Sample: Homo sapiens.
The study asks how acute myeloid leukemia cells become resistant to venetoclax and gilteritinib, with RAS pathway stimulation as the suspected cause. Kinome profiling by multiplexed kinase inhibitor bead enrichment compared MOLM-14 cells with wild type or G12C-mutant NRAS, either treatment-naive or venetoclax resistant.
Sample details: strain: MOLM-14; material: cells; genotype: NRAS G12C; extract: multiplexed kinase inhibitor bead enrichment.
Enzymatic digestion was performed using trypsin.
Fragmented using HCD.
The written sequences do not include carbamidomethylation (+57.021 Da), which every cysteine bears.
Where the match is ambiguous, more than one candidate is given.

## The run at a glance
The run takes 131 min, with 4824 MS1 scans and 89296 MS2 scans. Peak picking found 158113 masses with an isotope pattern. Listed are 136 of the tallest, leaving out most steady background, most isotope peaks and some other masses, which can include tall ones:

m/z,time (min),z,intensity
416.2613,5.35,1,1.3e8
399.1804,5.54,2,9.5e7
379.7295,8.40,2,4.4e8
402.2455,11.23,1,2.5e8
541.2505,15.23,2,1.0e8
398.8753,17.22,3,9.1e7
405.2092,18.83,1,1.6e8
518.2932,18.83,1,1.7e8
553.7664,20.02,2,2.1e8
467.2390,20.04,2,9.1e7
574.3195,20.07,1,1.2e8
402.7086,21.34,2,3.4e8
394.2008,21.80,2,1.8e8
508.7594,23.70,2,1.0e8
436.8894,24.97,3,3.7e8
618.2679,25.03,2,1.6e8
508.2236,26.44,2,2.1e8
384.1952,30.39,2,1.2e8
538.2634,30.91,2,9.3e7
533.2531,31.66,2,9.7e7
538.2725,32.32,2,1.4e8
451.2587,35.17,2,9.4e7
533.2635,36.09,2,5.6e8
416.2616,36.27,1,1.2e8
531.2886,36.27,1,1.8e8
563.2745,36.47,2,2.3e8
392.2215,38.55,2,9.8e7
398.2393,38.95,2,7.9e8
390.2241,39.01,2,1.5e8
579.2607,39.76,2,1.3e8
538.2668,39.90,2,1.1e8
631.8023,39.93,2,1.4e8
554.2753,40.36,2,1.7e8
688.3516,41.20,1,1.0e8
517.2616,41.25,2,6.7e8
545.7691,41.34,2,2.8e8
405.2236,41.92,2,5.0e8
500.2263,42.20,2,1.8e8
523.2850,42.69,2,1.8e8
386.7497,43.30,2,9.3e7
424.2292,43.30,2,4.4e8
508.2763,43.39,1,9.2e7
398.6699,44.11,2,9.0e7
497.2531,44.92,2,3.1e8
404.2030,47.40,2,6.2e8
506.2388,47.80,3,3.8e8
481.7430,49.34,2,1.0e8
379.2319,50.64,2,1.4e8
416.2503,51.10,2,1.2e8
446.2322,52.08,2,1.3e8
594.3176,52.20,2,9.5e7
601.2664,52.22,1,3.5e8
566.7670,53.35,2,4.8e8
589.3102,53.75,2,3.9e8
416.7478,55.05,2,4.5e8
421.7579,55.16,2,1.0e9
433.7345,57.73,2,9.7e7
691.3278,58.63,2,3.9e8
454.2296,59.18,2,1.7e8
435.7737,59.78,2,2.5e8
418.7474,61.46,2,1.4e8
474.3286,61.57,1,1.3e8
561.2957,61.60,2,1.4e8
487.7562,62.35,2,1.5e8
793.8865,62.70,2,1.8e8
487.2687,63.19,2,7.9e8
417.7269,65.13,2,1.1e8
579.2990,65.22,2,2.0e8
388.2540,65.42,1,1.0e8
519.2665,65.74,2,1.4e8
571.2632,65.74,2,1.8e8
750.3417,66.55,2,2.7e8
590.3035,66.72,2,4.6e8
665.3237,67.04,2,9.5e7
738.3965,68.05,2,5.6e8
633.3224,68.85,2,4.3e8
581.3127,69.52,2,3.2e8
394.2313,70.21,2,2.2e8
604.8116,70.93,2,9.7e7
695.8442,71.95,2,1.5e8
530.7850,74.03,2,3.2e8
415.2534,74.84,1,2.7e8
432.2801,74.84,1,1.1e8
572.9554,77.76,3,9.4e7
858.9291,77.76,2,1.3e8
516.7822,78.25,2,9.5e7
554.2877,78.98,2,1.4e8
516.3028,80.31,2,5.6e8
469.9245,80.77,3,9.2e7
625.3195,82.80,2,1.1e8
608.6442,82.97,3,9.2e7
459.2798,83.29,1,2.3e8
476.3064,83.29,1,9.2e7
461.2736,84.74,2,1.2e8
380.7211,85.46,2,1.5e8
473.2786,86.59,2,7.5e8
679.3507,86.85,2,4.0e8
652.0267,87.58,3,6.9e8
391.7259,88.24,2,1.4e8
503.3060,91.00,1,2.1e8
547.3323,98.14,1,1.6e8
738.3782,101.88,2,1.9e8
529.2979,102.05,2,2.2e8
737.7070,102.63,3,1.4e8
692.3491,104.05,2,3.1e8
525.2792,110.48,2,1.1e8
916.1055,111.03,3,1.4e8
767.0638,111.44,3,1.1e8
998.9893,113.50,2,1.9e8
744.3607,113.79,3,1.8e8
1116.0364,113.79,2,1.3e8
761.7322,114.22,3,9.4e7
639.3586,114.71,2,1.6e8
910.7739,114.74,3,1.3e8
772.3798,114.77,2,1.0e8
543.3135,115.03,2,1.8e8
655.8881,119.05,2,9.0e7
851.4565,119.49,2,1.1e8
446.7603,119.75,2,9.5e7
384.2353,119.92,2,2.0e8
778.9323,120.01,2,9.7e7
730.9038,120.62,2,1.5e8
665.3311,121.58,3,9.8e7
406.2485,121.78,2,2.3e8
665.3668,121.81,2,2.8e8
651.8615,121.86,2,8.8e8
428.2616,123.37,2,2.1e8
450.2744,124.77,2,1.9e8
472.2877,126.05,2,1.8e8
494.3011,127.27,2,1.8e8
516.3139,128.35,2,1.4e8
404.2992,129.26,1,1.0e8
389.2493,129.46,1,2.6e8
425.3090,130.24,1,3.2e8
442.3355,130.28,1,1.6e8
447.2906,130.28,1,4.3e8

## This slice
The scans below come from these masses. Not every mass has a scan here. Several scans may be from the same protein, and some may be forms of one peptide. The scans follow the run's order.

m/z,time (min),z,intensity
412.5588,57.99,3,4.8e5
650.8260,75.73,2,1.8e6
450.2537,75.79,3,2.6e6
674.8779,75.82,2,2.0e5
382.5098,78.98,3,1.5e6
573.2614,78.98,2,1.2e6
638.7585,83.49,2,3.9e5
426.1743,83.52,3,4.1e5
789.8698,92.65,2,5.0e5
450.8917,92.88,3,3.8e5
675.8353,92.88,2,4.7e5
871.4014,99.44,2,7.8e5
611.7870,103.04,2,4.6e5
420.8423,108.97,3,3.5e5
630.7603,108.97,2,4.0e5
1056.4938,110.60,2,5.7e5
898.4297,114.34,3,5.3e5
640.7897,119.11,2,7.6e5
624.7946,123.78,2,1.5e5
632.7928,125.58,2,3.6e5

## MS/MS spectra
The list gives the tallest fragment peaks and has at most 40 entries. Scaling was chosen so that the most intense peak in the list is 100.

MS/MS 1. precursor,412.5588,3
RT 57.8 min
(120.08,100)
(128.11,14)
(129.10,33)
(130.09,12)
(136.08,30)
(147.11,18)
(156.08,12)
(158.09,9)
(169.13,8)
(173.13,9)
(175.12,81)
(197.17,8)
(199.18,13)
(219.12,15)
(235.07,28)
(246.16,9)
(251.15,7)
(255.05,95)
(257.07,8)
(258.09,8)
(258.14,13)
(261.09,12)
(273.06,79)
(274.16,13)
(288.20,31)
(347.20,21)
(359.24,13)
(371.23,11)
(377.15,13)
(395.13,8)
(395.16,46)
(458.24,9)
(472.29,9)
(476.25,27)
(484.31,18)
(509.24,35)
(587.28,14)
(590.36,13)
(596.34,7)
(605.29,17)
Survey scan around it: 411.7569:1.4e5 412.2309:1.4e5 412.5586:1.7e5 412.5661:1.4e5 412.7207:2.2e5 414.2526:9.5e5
Assignments: 175.12 is y1, 246.16 is y2, 347.20 is y3, 476.25 is y4, 605.29 is y5, 258.14 is b2, 371.23 is b3, 484.31 is b4, 158.09 is y1-NH3, 458.24 is y4-H2O, 587.28 is y5-H2O, 120.08 is imm F
Match: KELIFEETAR
Conf.: confident

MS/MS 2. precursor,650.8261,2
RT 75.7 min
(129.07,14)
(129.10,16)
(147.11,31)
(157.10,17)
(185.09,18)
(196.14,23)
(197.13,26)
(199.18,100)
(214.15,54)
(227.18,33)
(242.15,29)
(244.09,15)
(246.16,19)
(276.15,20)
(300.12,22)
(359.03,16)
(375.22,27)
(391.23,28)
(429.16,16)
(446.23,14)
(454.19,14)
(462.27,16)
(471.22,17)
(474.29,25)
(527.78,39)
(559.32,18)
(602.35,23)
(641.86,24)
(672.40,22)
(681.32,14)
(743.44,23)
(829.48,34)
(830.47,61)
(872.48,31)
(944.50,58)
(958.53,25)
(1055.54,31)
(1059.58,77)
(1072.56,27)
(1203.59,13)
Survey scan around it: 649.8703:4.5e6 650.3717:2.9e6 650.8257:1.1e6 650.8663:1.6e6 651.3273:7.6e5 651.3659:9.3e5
Assignments: 147.11 is y1, 391.23 is y3, 462.27 is y4, 872.48 is y8, 1203.59 is y11, 185.09 is b2, 300.12 is b3, 429.16 is b4, 129.10 is y1-H2O, 157.10 is a2
Match: PSDEPIAEAPFK
Conf.: confident

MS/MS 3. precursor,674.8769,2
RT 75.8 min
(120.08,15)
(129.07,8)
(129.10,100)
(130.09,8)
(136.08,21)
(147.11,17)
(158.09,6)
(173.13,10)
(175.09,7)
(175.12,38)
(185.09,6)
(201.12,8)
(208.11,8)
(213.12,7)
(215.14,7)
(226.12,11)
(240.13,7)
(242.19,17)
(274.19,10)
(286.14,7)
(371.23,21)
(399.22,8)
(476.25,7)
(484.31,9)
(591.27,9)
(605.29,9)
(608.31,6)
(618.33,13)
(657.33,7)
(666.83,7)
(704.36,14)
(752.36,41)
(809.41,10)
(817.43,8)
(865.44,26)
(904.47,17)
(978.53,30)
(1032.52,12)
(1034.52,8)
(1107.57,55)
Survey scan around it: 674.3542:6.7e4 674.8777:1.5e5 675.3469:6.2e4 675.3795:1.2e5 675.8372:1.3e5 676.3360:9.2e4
Compared with scan 1, the neutral mass is about 113.08 Da heavier. The peaks in common include that scan's y1, y4 and y5. Moved by the same mass: that scan's b2 to 371.23 (b3 here), b3 to 484.31 (b4 here).
Assignments: 175.12 is y1, 476.25 is y4, 605.29 is y5, 752.36 is y6, 865.44 is y7, 978.53 is y8, 1107.57 is y9, 618.33 is y10++, 242.19 is b2, 371.23 is b3, 484.31 is b4, 158.09 is y1-NH3, 120.08 is imm F
Match: LKELIFEETAR
Conf.: confident

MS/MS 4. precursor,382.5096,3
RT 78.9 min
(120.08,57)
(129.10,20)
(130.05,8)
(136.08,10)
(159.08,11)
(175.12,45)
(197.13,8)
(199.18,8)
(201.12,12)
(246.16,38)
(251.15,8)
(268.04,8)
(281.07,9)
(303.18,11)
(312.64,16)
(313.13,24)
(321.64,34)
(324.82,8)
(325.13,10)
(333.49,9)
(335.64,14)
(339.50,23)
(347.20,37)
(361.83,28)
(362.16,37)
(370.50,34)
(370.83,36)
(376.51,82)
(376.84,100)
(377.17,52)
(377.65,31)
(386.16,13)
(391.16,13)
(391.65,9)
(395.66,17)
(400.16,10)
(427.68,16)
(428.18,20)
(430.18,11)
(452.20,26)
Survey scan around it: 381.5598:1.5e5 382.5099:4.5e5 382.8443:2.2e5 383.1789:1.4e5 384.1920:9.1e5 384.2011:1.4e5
Compared with scan 1, the neutral mass is about 90.15 Da lighter. Shared peaks include that scan's y1, y2 and y3.
Assignments: 175.12 is y1, 246.16 is y2, 347.20 is y3, 395.66 is y6++, 452.20 is y7++, 339.50 is y8+++, 376.51 is precursor-H2O+++, 376.84 is precursor-NH3+++, 120.08 is imm F
Match: ELIFEETAR, carrying a calcium ion in place of two protons (+37.947 Da) at an undetermined site
Conf.: fairly confident

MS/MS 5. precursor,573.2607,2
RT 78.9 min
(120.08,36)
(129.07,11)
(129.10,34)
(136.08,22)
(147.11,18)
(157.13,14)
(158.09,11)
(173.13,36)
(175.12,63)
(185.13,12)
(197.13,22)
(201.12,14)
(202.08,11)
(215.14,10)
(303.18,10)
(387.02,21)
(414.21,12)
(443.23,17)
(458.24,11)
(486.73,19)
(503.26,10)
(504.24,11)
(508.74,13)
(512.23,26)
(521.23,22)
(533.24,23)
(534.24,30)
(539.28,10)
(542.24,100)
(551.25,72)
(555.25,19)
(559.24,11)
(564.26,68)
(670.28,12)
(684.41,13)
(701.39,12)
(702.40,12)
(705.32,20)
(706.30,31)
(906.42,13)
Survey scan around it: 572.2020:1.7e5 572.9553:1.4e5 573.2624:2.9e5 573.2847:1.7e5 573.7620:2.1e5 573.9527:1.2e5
Assignments: no ion series assigned
Match: unassigned

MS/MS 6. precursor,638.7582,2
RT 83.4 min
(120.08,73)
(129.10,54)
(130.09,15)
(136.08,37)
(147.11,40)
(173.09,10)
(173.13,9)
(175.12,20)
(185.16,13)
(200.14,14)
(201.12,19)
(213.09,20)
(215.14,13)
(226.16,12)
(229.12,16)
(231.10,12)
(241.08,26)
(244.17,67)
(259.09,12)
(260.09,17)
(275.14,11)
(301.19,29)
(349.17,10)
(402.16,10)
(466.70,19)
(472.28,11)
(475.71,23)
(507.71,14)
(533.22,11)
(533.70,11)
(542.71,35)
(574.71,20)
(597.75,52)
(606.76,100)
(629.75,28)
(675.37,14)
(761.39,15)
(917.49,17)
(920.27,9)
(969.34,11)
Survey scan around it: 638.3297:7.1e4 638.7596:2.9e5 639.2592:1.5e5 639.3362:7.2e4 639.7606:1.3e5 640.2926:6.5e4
Assignments: 147.11 is y1, 244.17 is y2, 472.28 is y4, 507.71 is y8++, 920.27 is b7, 129.10 is y1-H2O, 130.09 is y1-NH3, 226.16 is y2-H2O, 475.71 is y8-CH4SO++, 606.76 is precursor-CH4SO++, 629.75 is precursor-H2O++, 120.08 is imm F
Match: FDM[Oxidation]ELDDLPK + a calcium ion in place of two protons (+37.947 Da) (site open)
Conf.: fairly confident

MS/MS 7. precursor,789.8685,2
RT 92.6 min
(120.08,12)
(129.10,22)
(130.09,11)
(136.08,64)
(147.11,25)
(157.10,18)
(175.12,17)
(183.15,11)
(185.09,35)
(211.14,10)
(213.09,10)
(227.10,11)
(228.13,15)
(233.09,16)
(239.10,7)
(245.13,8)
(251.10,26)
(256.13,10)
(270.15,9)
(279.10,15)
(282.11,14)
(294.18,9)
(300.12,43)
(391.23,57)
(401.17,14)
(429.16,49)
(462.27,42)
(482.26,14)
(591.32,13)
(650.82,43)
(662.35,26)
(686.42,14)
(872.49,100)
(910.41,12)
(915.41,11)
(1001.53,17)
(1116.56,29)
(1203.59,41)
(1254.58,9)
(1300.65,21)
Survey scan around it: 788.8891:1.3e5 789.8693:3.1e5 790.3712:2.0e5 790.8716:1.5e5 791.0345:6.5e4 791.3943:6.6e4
Relative to scan 2, the neutral mass is about 278.08 Da heavier. Recurring here: that scan's y1, y3, y4, y8 and y11.
Assignments: 147.11 is y1, 294.18 is y2, 391.23 is y3, 462.27 is y4, 591.32 is y5, 662.35 is y6, 872.49 is y8, 1001.53 is y9, 1116.56 is y10, 1203.59 is y11, 1300.65 is y12, 650.82 is y12++, 279.10 is b2, 129.10 is y1-H2O, 130.09 is y1-NH3, 251.10 is a2, 157.10 is int PS-CO, 183.15 is int PI-CO, 185.09 is int PS, 211.14 is int PI, 213.09 is int DP, 227.10 is int EP, 245.13 is int PF, 282.11 is int DPS-H2O, 300.12 is int DPS, 429.16 is int PSDE, 482.26 is int PIAEA, 120.08 is imm F, 136.08 is imm Y
Match: YDPSDEPIAEAPFK
Conf.: confident

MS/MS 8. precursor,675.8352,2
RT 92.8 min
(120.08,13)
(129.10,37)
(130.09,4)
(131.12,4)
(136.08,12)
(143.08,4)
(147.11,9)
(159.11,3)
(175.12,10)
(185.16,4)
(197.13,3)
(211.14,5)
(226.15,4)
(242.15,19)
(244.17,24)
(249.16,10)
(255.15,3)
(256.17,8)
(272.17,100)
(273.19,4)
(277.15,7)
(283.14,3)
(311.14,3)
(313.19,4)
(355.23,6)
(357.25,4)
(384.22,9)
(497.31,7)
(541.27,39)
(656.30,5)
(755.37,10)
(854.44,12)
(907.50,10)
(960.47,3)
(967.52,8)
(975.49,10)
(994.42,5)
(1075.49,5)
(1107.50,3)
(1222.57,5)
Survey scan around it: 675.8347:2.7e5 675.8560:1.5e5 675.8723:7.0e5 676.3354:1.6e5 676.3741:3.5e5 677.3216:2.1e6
Compared with scan 6, this peptide measures about 74.15 Da heavier. Shared peaks include that scan's y1 and y2. Moved by the same mass: that scan's b7 to 994.42 (b8 here).
Assignments: 147.11 is y1, 244.17 is y2, 357.25 is y3, 960.47 is y8, 1075.49 is y9, 1222.57 is y10, 994.42 is b8, 1107.50 is b9, 129.10 is y1-H2O, 130.09 is y1-NH3, 226.15 is y2-H2O, 120.08 is imm F
Match: KFDMELDDLPK
Conf.: confident

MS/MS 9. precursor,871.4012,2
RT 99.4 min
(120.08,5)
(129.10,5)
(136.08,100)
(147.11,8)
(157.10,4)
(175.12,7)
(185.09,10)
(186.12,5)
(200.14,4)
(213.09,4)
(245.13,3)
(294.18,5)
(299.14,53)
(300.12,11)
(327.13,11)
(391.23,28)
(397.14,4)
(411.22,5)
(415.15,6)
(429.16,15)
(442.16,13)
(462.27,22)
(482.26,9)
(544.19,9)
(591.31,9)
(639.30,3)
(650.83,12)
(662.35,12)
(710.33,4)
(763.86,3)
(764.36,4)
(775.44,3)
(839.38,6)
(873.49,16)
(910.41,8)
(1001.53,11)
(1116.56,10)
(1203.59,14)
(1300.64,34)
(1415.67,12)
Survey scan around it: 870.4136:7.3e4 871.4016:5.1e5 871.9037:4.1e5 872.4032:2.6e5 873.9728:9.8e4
Compared with scan 7, the neutral mass is about 163.07 Da heavier. Shared peaks include scan 7's y4, y5, y6, y9, y10, y11, y12 and y12++. Moved by the same mass: scan 7's b2 to 442.16 (b3 here).
Assignments: 147.11 is y1, 294.18 is y2, 391.23 is y3, 462.27 is y4, 591.31 is y5, 662.35 is y6, 775.44 is y7, 1001.53 is y9, 1116.56 is y10, 1203.59 is y11, 1300.64 is y12, 650.83 is y12++, 1415.67 is y13, 327.13 is b2, 442.16 is b3, 129.10 is y1-H2O, 299.14 is a2, 157.10 is int PS-CO, 185.09 is int PS, 213.09 is int DP, 245.13 is int PF, 300.12 is int DPS, 411.22 is int EPIA, 415.15 is int DPSD, 429.16 is int PSDE, 482.26 is int PIAEA, 639.30 is int PSDEPI, 120.08 is imm F, 136.08 is imm Y
Match: YYDPSDEPIAEAPFK
Conf.: confident

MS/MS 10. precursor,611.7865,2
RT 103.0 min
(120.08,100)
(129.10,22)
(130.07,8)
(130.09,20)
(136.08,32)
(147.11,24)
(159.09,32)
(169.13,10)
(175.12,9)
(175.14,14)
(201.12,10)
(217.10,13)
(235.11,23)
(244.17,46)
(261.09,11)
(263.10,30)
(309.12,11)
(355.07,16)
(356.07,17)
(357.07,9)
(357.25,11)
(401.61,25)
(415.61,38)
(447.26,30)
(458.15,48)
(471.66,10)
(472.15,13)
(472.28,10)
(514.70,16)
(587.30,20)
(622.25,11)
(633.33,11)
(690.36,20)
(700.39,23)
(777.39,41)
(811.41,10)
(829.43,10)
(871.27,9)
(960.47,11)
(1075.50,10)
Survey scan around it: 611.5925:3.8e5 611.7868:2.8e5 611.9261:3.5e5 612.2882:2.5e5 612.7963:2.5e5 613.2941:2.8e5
Compared with scan 8, the neutral mass is about 128.10 Da lighter. The peaks in common include scan 8's y1, y2, y3, y8 and y9.
Assignments: 147.11 is y1, 244.17 is y2, 357.25 is y3, 472.28 is y4, 587.30 is y5, 700.39 is y6, 829.43 is y7, 960.47 is y8, 1075.50 is y9, 263.10 is b2, 129.10 is y1-H2O, 130.09 is y1-NH3, 235.11 is a2, 261.09 is int ME, 120.08 is imm F
Match: FDMELDDLPK
Conf.: confident

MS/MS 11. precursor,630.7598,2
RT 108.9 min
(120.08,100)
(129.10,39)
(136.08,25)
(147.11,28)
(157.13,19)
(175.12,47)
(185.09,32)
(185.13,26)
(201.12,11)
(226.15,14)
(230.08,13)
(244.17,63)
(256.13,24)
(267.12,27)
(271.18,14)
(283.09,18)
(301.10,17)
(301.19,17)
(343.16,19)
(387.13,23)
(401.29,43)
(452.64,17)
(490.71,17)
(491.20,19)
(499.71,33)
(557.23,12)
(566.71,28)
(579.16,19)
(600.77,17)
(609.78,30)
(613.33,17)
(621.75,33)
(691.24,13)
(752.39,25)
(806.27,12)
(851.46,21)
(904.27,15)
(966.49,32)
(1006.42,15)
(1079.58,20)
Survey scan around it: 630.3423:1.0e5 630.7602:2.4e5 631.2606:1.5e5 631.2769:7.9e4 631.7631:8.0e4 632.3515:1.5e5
Compared with scan 6, the neutral mass is about 16.00 Da lighter. Recurring here: scan 6's y1 and y2. Moved by the same mass, divided by the ion's charge: scan 6's b7 to 904.27, y8++ to 499.71.
Assignments: 147.11 is y1, 244.17 is y2, 499.71 is y8++, 557.23 is y9++, 904.27 is b7, 129.10 is y1-H2O, 226.15 is y2-H2O, 490.71 is y8-H2O++, 491.20 is y8-NH3++, 621.75 is precursor-H2O++, 120.08 is imm F
Match: FDMELDDLPK with a calcium ion in place of two protons (+37.947 Da); the site is not settled
Conf.: fairly confident

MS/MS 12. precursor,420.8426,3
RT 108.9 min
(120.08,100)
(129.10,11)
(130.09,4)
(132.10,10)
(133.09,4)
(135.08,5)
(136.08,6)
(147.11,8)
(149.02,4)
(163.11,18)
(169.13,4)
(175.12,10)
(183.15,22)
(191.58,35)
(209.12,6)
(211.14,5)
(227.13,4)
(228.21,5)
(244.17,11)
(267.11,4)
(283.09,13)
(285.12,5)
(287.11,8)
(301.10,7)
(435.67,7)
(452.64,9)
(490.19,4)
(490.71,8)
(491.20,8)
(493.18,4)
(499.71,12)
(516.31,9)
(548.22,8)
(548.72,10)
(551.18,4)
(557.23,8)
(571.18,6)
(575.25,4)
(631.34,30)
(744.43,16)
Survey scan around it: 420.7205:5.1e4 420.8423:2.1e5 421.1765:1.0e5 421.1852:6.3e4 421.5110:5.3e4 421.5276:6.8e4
Assignments: 147.11 is y1, 244.17 is y2, 499.71 is y8++, 557.23 is y9++, 129.10 is y1-H2O, 130.09 is y1-NH3, 490.71 is y8-H2O++, 491.20 is y8-NH3++, 548.22 is y9-H2O++, 548.72 is y9-NH3++, 120.08 is imm F
Match: FDMELDDLPK and a calcium ion in place of two protons (+37.947 Da), position not fixed by the fragments
Conf.: tentative

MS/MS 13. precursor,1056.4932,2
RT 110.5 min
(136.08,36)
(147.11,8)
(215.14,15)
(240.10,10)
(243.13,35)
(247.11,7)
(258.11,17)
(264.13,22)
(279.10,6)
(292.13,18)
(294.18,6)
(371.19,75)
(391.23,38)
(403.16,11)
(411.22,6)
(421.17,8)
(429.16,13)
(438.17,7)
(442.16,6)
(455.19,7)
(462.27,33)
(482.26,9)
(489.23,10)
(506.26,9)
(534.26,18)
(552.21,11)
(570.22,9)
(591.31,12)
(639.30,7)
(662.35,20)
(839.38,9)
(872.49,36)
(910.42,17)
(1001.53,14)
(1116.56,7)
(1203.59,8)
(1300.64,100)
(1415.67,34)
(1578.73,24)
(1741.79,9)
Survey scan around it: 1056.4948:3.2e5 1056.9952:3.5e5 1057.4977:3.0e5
Compared with scan 9, the neutral mass is about 370.18 Da heavier. The peaks in common include that scan's y4, y5, y6, y9, y10, y11, y12 and y13.
Assignments: 147.11 is y1, 294.18 is y2, 391.23 is y3, 462.27 is y4, 591.31 is y5, 662.35 is y6, 872.49 is y8, 1001.53 is y9, 1116.56 is y10, 1203.59 is y11, 1300.64 is y12, 1415.67 is y13, 1578.73 is y14, 1741.79 is y15, 243.13 is b2, 371.19 is b3, 534.26 is b4, 215.14 is a2, 506.26 is a4, 240.10 is int EQ-H2O, 258.11 is int EQ, 264.13 is int QY-CO, 279.10 is int YD, 292.13 is int QY, 403.16 is int EQY-H2O, 411.22 is int EPIA, 421.17 is int EQY, 429.16 is int PSDE, 442.16 is int YYD, 455.19 is int QYY, 482.26 is int PIAEA, 570.22 is int QYYD, 639.30 is int PSDEPI, 136.08 is imm Y
Match: LEQYYDPSDEPIAEAPFK
Conf.: confident

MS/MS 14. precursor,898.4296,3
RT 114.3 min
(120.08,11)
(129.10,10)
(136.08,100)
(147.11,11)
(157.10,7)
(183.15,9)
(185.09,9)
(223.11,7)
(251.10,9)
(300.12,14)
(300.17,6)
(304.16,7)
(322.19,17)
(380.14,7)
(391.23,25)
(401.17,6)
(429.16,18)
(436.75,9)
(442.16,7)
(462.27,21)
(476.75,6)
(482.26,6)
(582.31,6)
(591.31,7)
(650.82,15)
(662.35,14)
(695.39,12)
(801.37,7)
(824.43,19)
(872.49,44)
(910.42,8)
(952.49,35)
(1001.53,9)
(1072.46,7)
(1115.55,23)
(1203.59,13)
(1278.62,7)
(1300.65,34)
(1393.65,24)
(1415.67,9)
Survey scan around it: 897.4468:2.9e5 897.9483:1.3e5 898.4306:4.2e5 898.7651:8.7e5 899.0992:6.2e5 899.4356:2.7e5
Relative to scan 13, this peptide measures about 581.30 Da heavier. Shared peaks include that scan's y4, y5, y6, y8, y9, y11, y12 and y13. Shifted by that mass: scan 13's b2 to 824.43 (b7 here), b3 to 952.49 (b8 here), b4 to 1115.55 (b9 here).
Assignments: 147.11 is y1, 391.23 is y3, 462.27 is y4, 591.31 is y5, 662.35 is y6, 872.49 is y8, 436.75 is y8++, 1001.53 is y9, 1203.59 is y11, 1300.65 is y12, 650.82 is y12++, 1415.67 is y13, 322.19 is b3, 582.31 is b5, 695.39 is b6, 824.43 is b7, 952.49 is b8, 476.75 is b8++, 1115.55 is b9, 1278.62 is b10, 1393.65 is b11, 129.10 is y1-H2O, 157.10 is int PS-CO, 185.09 is int PS, 300.12 is int DPS, 429.16 is int PSDE, 442.16 is int YYD, 482.26 is int PIAEA, 120.08 is imm F, 136.08 is imm Y
Match: LAHPYLEQYYDPSDEPIAEAPFK
Conf.: confident

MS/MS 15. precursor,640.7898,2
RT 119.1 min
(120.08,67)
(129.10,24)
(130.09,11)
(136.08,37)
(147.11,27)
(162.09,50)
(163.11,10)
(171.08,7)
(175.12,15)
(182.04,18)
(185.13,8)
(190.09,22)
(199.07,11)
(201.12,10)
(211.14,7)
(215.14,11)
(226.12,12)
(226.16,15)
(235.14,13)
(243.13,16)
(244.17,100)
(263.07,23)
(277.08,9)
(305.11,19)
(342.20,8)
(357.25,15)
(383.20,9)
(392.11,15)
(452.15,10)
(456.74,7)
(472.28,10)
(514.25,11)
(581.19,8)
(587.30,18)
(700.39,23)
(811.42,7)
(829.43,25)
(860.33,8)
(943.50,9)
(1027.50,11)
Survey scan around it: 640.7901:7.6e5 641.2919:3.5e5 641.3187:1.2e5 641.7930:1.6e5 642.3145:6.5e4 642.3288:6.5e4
Against scan 6, this peptide measures about 4.06 Da heavier. Recurring here: scan 6's y1, y2 and y4.
Assignments: 147.11 is y1, 244.17 is y2, 357.25 is y3, 472.28 is y4, 587.30 is y5, 700.39 is y6, 829.43 is y7, 190.09 is b1, 305.11 is b2, 452.15 is b3, 581.19 is b4, 129.10 is y1-H2O, 130.09 is y1-NH3, 226.16 is y2-H2O, 811.42 is y7-H2O, 1027.50 is y9-CH4SO, 860.33 is b7-CH4SO, 162.09 is a1, 211.14 is int LP, 215.14 is int EL-CO, 243.13 is int EL, 263.07 is int DM[Oxidation], 277.08 is int M[Oxidation]E, 392.11 is int DM[Oxidation]E, 120.08 is imm F
Match: [Acetyl]-FDM[Oxidation]ELDDLPK
Conf.: fairly confident

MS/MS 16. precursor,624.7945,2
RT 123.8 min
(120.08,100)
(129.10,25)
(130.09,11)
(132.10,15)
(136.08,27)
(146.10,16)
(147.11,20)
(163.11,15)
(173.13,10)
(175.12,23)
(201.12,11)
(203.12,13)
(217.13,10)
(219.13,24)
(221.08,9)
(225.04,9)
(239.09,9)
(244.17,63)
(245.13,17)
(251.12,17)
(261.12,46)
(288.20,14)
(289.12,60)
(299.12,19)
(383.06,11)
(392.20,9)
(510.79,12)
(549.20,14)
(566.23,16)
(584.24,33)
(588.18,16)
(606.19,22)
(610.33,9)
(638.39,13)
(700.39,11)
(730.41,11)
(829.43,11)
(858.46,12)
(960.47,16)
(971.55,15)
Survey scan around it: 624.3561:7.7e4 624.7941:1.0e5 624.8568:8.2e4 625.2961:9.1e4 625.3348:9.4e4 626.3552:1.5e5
Compared with scan 10, the neutral mass is about 26.02 Da heavier. The peaks in common include that scan's y1, y2, y6, y7 and y8. Shifted by that mass: scan 10's b2 to 289.12.
Assignments: 147.11 is y1, 244.17 is y2, 700.39 is y6, 829.43 is y7, 960.47 is y8, 289.12 is b2, 549.20 is b4, 129.10 is y1-H2O, 130.09 is y1-NH3, 146.10 is a1, 261.12 is a2, 120.08 is imm F
Match: [Delta:H(2)C(2)]-FDMELDDLPK
Conf.: fairly confident

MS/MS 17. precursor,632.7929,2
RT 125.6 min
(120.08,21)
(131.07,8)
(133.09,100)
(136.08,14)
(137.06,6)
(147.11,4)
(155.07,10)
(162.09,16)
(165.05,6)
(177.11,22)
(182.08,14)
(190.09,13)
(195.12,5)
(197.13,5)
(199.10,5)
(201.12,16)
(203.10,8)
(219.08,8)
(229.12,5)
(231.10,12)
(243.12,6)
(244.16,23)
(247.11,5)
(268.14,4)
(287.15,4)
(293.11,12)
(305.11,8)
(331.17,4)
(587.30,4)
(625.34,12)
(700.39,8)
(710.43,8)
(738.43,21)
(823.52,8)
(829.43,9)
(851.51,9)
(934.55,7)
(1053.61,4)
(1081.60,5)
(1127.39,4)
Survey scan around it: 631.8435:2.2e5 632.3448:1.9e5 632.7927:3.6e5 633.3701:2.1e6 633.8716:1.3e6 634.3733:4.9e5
Against scan 15, the neutral mass is about 15.99 Da lighter. The peaks in common include scan 15's b1, b2, y1, y2, y5, y6 and y7.
Assignments: 147.11 is y1, 244.16 is y2, 587.30 is y5, 700.39 is y6, 829.43 is y7, 190.09 is b1, 305.11 is b2, 162.09 is a1, 120.08 is imm F
Match: [Acetyl]-FDMELDDLPK
Conf.: fairly confident

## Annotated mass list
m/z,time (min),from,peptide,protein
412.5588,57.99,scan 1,KELIFEETAR,MAPK1
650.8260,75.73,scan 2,PSDEPIAEAPFK,MAPK1
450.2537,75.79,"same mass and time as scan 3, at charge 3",LKELIFEETAR,MAPK1
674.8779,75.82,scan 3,LKELIFEETAR,MAPK1
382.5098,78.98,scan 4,"ELIFEETAR and a calcium ion in place of two protons (+37.947 Da), position not fixed by the fragments",MAPK1
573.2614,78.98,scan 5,unassigned,-
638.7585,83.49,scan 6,"FDM[Oxidation]ELDDLPK, carrying a calcium ion in place of two protons (+37.947 Da) at an undetermined site",MAPK1
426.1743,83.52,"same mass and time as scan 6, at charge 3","FDM[Oxidation]ELDDLPK and a calcium ion in place of two protons (+37.947 Da), position not fixed by the fragments",MAPK1
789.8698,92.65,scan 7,YDPSDEPIAEAPFK,MAPK1
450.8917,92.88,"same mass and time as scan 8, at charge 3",KFDMELDDLPK,MAPK1
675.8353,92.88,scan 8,KFDMELDDLPK,MAPK1
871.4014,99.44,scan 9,YYDPSDEPIAEAPFK,MAPK1
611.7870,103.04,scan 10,FDMELDDLPK,MAPK1
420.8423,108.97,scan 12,"FDMELDDLPK plus a calcium ion in place of two protons (+37.947 Da), site not determined (only a guess)","MAPK1, if the peptide is right"
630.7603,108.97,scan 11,FDMELDDLPK with a calcium ion in place of two protons (+37.947 Da) (unlocalised),MAPK1
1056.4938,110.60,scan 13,LEQYYDPSDEPIAEAPFK,MAPK1
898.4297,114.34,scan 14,LAHPYLEQYYDPSDEPIAEAPFK,MAPK1
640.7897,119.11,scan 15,[Acetyl]-FDM[Oxidation]ELDDLPK,MAPK1
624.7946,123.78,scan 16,[Delta:H(2)C(2)]-FDMELDDLPK,MAPK1
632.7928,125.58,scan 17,[Acetyl]-FDMELDDLPK,MAPK1

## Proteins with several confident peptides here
- Scans 1, 2, 3, 4, 6, 7, 8, 9, 10, 11, 13, 14, 15, 16 and 17: 10 peptides of Mitogen-activated protein kinase 1 (MAPK1, P28482). These scans cover residues 308-340 and 343-353 of its 360 residues. Scan 12 may belong here too.